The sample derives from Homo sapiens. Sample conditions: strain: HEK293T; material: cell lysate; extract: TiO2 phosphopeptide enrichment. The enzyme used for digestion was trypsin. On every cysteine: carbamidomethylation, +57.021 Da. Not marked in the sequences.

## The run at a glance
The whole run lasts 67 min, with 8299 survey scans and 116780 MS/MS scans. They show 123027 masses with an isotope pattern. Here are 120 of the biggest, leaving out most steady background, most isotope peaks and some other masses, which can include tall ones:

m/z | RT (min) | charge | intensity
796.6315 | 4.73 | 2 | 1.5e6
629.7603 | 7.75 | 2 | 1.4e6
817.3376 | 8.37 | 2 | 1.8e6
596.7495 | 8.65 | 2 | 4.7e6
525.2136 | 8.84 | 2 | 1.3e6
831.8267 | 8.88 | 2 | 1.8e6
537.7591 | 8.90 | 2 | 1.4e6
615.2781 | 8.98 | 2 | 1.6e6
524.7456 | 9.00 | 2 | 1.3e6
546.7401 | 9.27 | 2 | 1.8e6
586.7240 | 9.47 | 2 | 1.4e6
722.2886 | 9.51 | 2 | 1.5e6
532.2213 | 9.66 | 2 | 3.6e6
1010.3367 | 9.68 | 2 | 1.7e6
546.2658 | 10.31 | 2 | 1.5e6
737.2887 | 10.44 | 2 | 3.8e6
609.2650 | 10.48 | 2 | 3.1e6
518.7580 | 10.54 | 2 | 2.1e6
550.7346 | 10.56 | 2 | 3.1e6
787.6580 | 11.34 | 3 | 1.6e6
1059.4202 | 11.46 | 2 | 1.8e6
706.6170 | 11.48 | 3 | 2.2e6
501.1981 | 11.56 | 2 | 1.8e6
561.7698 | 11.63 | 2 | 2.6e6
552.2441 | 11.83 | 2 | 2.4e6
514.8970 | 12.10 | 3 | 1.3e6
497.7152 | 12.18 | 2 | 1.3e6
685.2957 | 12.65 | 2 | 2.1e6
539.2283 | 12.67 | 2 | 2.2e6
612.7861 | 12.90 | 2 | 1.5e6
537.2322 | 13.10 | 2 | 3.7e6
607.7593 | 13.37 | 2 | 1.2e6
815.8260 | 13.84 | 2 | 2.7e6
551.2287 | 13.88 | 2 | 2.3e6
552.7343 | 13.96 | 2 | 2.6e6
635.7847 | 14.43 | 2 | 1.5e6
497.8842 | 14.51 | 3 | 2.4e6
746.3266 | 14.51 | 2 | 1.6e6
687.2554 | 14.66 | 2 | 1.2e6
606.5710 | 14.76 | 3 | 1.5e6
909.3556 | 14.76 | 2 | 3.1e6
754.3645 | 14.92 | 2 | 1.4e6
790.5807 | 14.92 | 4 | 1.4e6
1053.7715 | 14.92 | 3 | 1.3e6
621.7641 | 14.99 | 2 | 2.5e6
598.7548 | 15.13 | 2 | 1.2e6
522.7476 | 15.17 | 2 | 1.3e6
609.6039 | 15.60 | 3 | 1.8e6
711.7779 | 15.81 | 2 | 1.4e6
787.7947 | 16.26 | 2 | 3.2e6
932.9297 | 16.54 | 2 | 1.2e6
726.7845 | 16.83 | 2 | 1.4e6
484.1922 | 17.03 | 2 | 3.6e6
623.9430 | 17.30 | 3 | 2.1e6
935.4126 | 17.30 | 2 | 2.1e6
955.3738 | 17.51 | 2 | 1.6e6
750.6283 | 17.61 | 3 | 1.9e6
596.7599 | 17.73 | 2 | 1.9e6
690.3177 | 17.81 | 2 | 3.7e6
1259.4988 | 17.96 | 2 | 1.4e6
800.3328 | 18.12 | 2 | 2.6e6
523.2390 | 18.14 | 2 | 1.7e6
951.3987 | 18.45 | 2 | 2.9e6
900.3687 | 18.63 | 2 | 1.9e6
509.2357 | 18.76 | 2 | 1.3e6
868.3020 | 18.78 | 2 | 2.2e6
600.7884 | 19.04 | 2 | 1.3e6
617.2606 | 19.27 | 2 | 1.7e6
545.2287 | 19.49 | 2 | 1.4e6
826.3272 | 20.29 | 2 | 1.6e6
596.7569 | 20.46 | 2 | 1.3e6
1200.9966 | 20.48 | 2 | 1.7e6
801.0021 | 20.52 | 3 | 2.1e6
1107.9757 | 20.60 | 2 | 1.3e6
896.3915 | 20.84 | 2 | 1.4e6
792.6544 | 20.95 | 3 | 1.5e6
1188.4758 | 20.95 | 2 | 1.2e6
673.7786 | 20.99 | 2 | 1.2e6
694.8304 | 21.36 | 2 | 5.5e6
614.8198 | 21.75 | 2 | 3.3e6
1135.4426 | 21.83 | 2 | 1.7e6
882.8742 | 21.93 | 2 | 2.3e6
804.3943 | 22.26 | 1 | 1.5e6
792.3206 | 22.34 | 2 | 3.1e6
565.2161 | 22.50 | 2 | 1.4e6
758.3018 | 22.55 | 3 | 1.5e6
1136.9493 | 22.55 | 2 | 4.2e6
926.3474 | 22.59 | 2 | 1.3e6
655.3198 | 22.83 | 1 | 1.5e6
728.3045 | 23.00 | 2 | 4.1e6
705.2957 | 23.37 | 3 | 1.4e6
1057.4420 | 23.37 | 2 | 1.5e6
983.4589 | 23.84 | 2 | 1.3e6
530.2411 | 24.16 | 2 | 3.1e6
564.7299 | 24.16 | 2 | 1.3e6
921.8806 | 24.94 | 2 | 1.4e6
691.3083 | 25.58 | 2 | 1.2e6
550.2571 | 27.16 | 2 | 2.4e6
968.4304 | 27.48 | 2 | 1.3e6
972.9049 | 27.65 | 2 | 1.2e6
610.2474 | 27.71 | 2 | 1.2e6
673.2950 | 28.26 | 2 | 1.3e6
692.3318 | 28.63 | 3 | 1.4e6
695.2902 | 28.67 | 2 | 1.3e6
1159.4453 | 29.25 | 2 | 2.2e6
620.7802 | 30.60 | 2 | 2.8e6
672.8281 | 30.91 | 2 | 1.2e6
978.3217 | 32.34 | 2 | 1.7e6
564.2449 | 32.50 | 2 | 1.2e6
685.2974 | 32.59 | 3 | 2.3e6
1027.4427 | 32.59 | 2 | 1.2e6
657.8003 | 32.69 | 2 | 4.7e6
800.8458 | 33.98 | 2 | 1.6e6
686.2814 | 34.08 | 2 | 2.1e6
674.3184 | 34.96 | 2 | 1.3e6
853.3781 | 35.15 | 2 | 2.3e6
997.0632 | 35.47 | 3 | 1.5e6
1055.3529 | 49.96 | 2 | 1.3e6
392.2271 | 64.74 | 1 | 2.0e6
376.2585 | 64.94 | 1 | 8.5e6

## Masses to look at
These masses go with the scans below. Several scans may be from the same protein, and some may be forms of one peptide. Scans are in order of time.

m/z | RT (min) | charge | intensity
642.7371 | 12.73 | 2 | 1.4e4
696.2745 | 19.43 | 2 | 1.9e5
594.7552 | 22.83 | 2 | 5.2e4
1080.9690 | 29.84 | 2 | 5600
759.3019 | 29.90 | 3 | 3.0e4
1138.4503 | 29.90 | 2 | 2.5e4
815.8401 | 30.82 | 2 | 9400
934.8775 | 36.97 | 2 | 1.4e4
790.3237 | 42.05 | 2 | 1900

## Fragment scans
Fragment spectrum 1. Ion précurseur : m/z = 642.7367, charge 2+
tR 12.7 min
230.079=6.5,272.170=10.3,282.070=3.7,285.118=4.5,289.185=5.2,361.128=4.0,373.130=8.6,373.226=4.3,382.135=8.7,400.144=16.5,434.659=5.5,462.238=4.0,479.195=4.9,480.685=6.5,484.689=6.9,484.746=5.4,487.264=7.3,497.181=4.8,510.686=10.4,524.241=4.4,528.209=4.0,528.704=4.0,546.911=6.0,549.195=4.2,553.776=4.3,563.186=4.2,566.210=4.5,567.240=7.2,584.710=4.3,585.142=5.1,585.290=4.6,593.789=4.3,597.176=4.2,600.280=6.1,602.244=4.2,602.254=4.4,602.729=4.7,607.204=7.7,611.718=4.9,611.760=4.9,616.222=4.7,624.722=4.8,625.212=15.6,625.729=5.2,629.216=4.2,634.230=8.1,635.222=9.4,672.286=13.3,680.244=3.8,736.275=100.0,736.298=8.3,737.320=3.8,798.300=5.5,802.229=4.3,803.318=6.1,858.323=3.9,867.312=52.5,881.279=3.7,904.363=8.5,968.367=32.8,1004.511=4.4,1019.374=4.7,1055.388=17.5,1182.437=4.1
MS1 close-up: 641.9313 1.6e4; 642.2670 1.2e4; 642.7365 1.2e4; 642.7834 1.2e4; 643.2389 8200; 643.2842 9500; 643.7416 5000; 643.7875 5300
Ion assignments:
289.185  y3
736.275  y6
867.312  y7
968.367  y8
484.689  y8 2+
1055.388  y9
528.209  y9 2+
230.079  b2
549.195  b5
803.318  y7-CH4SO
904.363  y8-CH4SO
400.144  b4-H2O
634.230  precursor-NH3 2+
Assignment: DNSTMGY(ph)M(ox)AAK (firm)
Source protein: Heat shock protein HSP 90-alpha (HSP90AA1, P07900)

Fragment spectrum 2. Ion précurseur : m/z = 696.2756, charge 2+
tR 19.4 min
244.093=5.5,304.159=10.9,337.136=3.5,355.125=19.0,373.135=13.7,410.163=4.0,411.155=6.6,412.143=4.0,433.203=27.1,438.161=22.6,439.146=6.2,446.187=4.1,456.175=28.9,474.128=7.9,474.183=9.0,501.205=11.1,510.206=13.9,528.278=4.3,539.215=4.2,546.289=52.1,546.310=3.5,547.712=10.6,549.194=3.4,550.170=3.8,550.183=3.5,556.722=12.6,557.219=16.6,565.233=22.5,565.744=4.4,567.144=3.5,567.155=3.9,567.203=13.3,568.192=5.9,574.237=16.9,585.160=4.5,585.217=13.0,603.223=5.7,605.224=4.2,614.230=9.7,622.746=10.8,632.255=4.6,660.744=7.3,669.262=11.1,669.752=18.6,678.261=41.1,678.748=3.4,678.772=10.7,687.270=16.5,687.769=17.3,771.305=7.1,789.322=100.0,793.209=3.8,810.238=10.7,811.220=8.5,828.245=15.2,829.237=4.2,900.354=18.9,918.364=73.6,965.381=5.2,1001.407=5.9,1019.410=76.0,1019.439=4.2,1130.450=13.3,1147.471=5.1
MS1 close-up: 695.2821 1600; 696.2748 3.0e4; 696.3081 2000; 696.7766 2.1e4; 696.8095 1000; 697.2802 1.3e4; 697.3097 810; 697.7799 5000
Ion assignments:
304.159  y2
433.203  y3
546.289  y4
789.322  y5
918.364  y6
1019.410  y7
510.206  y7 2+
1147.471  y8
574.237  y8 2+
373.135  b3
474.183  b4
603.223  b5
528.278  y4-H2O
771.305  y5-H2O
900.354  y6-H2O
1001.407  y7-H2O
501.205  y7-H2O 2+
1130.450  y8-NH3
565.233  y8-H2O 2+
622.746  y9-H2O 2+
355.125  b3-H2O
456.175  b4-H2O
585.217  b5-H2O
828.245  b6-H2O
829.237  b6-NH3
446.187  a4
687.270  precursor-H2O 2+
687.769  precursor-NH3 2+
244.093  int DQ
474.128  int TEY(ph)
Assignment: EDQTEY(ph)LEER (firm)
Source protein: Heat shock protein HSP 90-alpha (HSP90AA1, P07900) (or a close relative)

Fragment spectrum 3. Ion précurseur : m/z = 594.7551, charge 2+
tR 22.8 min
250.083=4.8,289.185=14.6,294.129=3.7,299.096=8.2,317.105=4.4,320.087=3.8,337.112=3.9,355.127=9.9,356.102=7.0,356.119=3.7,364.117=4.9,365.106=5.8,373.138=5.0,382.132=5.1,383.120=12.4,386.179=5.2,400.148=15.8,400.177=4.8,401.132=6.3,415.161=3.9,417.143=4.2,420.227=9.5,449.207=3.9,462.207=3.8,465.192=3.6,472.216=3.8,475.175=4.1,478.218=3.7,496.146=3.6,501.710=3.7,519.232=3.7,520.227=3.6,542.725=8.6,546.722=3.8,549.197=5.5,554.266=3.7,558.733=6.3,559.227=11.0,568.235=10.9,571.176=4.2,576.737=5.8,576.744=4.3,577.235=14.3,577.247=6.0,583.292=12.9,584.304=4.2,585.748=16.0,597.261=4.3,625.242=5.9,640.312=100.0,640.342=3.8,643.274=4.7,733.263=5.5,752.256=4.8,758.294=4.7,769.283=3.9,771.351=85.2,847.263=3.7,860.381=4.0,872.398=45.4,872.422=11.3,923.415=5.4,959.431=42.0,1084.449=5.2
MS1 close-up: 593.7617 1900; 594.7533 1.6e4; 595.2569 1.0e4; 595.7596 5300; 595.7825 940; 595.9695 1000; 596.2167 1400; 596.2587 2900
Against scan 1, the neutral mass is about 95.96 Da lighter. Shared peaks include that scan's b5 and y3. Moved by the same mass: that scan's y6 to 640.312, y7 to 771.351, y8 to 872.398, y9 to 959.431.
Ion assignments:
289.185  y3
420.227  y4
583.292  y5
640.312  y6
771.351  y7
386.179  y7 2+
872.398  y8
959.431  y9
317.105  b3
549.197  b5
769.283  b7
299.096  b3-H2O
400.148  b4-H2O
401.132  b4-NH3
752.256  b7-NH3
585.748  precursor-H2O 2+
Assignment: DNSTMGYMAAK (firm)
Source protein: Heat shock protein HSP 90-alpha (HSP90AA1, P07900)

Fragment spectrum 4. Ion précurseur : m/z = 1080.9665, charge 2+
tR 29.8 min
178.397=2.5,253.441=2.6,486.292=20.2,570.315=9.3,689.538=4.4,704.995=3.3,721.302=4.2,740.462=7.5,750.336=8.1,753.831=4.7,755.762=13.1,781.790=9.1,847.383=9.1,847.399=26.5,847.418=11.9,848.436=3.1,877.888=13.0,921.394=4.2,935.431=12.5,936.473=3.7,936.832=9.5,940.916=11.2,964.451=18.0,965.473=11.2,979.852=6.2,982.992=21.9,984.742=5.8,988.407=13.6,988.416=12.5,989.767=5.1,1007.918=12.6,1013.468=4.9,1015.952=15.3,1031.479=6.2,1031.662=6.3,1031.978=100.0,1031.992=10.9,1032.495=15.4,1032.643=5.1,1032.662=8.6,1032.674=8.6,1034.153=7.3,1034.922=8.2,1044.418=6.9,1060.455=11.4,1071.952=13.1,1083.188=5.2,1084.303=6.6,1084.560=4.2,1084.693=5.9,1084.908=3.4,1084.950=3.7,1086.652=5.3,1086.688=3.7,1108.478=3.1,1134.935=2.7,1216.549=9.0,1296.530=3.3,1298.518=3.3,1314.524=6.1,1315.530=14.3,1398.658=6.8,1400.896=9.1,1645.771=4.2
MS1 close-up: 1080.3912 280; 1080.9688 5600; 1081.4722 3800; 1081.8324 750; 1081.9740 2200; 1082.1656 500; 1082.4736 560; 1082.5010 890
Ion assignments:
486.292  y4
750.336  y6
847.399  y7
1031.479  y9
1314.524  b12
1007.918  b18 2+
1013.468  y9-H2O
1032.495  b10-H3PO4
1216.549  b12-H3PO4
1296.530  b12-H2O
1031.978  precursor-H3PO4 2+
1071.952  precursor-H2O 2+
Assignment: VSPSKS(ph)PSLS(ph)PSPPS(ph)PLEK (speculative) or VS(ph)PSKS(ph)PSLSPSPPS(ph)PLEK (speculative) or VS(ph)PSKSPSLS(ph)PSPPS(ph)PLEK (speculative)
Source protein: Microtubule-associated protein 1B (MAP1B, P46821), if the peptide is right

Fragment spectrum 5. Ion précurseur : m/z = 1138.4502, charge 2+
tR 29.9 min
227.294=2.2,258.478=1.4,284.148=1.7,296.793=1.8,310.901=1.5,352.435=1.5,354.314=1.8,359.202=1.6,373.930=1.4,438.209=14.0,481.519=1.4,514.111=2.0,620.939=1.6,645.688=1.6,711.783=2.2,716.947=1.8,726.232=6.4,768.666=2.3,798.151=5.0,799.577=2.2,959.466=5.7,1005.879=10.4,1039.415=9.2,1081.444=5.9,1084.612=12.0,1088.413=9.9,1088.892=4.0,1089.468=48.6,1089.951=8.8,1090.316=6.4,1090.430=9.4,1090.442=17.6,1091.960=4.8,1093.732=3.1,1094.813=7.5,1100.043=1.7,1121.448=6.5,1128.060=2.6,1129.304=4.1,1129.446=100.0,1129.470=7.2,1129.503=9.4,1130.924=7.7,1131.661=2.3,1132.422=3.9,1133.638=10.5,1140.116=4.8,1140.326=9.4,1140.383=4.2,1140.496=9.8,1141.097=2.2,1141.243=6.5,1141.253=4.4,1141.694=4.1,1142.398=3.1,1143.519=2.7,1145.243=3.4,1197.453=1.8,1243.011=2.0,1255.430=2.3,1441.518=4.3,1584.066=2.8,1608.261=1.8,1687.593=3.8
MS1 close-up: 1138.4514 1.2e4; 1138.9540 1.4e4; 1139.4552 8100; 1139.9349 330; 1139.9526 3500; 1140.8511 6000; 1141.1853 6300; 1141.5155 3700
Ion assignments:
726.232  b7
1197.453  b11
1441.518  b13
1687.593  b15
1089.468  precursor-H3PO4 2+
1129.446  precursor-H2O 2+
Assignment: ES(ph)VASGDDRAEEDMDEAIEK (speculative) or ESVAS(ph)GDDRAEEDMDEAIEK (speculative)
Source protein: Microtubule-associated protein 1B (MAP1B, P46821), if the peptide is right

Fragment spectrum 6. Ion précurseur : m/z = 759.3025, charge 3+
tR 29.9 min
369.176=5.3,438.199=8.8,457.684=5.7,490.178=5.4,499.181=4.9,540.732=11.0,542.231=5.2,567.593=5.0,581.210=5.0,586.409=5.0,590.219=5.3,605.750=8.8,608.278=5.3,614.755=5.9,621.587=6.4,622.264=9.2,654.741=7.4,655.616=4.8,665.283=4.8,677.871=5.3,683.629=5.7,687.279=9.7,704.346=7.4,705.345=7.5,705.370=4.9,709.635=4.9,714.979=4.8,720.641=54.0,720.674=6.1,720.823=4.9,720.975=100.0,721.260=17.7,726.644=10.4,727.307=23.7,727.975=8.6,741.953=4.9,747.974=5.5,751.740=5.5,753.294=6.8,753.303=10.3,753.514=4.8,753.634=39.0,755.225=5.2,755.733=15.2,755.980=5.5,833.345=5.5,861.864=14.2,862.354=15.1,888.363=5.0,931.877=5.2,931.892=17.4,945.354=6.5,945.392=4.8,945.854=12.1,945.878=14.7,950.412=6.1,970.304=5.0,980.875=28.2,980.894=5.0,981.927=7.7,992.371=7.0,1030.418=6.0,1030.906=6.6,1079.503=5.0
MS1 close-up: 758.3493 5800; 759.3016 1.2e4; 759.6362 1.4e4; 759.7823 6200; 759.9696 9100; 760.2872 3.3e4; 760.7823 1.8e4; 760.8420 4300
Ion assignments:
704.346  y6
950.412  y8
833.345  y14 2+
861.864  y15 2+
945.354  y16 2+
980.875  y17 2+
1030.418  y18 2+
687.279  y18 3+
499.181  b9 2+
721.260  b13 2+
931.892  y17-H3PO4 2+
369.176  b4-H2O
490.178  b9-H2O 2+
590.219  b11-H2O 2+
614.755  b12-H3PO4 2+
654.741  b12-H2O 2+
992.371  b18-NH3 2+
726.644  precursor-H3PO4 3+
753.294  precursor-H2O 3+
753.634  precursor-NH3 3+
945.854  y16 2+ 13C
Assignment: ESVAS(ph)GDDRAEEDMDEAIEK (good)
Source protein: Microtubule-associated protein 1B (MAP1B, P46821)

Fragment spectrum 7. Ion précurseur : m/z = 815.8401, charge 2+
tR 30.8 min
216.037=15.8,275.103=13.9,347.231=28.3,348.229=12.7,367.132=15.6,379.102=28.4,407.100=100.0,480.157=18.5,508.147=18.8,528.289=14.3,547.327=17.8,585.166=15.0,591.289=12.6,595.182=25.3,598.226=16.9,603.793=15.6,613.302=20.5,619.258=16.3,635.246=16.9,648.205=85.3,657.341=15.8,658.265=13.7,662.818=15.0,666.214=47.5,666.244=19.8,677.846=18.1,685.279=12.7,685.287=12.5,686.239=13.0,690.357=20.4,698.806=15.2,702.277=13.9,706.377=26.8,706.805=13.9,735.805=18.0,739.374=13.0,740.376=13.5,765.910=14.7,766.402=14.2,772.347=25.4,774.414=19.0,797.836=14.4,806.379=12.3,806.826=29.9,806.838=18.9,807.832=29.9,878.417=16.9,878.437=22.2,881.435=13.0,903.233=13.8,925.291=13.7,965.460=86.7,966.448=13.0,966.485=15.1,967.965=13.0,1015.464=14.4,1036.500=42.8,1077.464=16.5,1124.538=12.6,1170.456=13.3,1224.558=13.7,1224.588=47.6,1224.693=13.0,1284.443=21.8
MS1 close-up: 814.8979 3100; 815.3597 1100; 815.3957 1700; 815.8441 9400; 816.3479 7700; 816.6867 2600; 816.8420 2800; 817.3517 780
Ion assignments:
347.231  y3
706.377  y6
878.437  y8
965.460  y9
1036.500  y10
1224.588  y12
407.100  b2
508.147  b3
595.182  b4
666.214  b5
925.291  b8
1284.443  b11
603.793  y12-H2O 2+
648.205  b5-H2O
379.102  a2
480.157  a3
806.838  precursor-H2O 2+
Assignment: Y(ph)YTSASGDEMVSLK (good) or YY(ph)TSASGDEMVSLK (speculative)
Source protein: Heat shock protein HSP 90-alpha (HSP90AA1, P07900)

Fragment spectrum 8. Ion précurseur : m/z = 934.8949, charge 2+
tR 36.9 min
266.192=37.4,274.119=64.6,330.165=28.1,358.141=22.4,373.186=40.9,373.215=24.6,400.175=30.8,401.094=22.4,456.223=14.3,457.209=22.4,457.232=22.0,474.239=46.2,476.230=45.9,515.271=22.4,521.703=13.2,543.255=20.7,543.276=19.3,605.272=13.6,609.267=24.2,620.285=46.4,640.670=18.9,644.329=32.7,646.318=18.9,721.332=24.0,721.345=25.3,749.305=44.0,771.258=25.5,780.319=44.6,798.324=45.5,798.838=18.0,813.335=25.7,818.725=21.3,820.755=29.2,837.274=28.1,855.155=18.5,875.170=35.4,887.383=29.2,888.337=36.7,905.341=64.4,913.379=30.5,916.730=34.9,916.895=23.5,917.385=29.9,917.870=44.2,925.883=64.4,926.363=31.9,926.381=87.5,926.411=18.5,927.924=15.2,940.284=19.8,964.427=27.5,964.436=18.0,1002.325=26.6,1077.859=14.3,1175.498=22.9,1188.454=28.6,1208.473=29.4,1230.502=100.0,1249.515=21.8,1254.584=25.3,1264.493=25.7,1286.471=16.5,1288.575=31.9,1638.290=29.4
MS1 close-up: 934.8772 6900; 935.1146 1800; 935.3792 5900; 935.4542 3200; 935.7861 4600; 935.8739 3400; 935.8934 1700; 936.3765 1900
Ion assignments:
620.285  y5
721.332  y6
964.427  y8
798.324  y13 2+
274.119  b2
373.186  b3
474.239  b4
905.341  b7
1249.515  b10
456.223  b4-H2O
543.255  b5-H2O
925.883  precursor-H2O 2+
926.381  precursor-NH3 2+
Assignment: CIVTSTY(ph)GWTANMER (tentative)
Source protein: Heat shock protein HSP 90-alpha (HSP90AA1, P07900) (or a close relative), if the peptide is right

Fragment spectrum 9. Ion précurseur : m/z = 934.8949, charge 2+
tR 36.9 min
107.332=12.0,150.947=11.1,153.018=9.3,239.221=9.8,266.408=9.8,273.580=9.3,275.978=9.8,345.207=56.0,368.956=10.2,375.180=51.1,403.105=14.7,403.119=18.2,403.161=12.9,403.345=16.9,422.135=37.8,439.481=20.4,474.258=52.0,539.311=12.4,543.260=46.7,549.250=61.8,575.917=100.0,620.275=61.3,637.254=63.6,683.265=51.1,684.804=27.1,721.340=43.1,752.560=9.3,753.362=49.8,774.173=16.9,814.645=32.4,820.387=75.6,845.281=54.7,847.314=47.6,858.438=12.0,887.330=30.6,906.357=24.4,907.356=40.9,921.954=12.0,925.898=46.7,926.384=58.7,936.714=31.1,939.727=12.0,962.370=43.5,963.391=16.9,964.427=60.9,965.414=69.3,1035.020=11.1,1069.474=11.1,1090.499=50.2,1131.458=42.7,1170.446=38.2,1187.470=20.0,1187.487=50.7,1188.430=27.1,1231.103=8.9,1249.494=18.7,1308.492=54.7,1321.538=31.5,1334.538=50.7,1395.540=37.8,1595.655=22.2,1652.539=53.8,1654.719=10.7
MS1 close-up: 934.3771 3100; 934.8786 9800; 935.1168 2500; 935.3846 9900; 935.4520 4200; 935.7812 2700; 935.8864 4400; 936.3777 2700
Ion assignments:
549.250  y4
620.275  y5
721.340  y6
964.427  y8
1308.492  y10
1395.540  y11
1595.655  y13
962.370  b8
1249.494  b10
543.260  b5-H2O
887.330  b7-H2O
925.898  precursor-H2O 2+
926.384  precursor-NH3 2+
Assignment: CIVTSTY(ph)GWTANMER (firm)
Source protein: Heat shock protein HSP 90-alpha (HSP90AA1, P07900) (or a close relative)

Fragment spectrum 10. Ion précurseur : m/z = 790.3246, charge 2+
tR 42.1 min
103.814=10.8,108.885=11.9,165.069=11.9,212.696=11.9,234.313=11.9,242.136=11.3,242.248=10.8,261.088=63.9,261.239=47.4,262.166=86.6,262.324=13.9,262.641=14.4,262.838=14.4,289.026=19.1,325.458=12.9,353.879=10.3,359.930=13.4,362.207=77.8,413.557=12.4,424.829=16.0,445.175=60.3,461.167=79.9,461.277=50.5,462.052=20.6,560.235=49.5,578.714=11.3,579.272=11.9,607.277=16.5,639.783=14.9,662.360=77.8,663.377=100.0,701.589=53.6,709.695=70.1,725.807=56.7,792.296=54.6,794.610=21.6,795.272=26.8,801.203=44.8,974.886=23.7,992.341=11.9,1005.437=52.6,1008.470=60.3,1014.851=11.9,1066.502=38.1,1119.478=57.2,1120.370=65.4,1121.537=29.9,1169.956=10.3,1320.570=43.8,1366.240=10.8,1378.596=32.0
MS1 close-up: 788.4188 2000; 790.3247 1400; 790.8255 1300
Ion assignments:
662.360  y6
1119.478  y9
560.235  y9 2+
261.088  b2
461.167  b4
1120.370  b9
801.203  b6-H2O
Assignment: MEAEDY(ph)VMAVVDK (good)
Source protein: Microtubule-associated protein 1B (MAP1B, P46821)

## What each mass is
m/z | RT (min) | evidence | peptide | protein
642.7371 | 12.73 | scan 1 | DNSTMGY(ph)M(ox)AAK | HSP90AA1
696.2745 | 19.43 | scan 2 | EDQTEY(ph)LEER | HSP90AA1 (or a close relative)
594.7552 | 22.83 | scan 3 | DNSTMGYMAAK | HSP90AA1
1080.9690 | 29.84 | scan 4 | VSPSKS(ph)PSLS(ph)PSPPS(ph)PLEK (only a guess) | MAP1B, if the peptide is right
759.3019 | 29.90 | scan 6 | ESVAS(ph)GDDRAEEDMDEAIEK | MAP1B
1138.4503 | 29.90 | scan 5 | ES(ph)VASGDDRAEEDMDEAIEK (only a guess) | MAP1B, if the peptide is right
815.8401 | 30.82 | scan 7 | Y(ph)YTSASGDEMVSLK (site uncertain) | HSP90AA1
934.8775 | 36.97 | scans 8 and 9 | CIVTSTY(ph)GWTANMER | HSP90AA1 (or a close relative)
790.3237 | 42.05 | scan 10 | MEAEDY(ph)VMAVVDK | MAP1B

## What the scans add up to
- Scans 1, 2, 3, 7 and 9: 4 peptides of Heat shock protein HSP 90-alpha (HSP90AA1, P07900). These scans cover residues 192-201, 465-478, 598-612 and 621-631 of its 732 residues. 2 of the peptides could also come from a close relative. Scan 8 may belong here too.
- Scans 6 and 10: 2 peptides of Microtubule-associated protein 1B (MAP1B, P46821). These scans cover residues 991-1010 and 1039-1051 of its 2468 residues. Scans 4 and 5 may belong here too.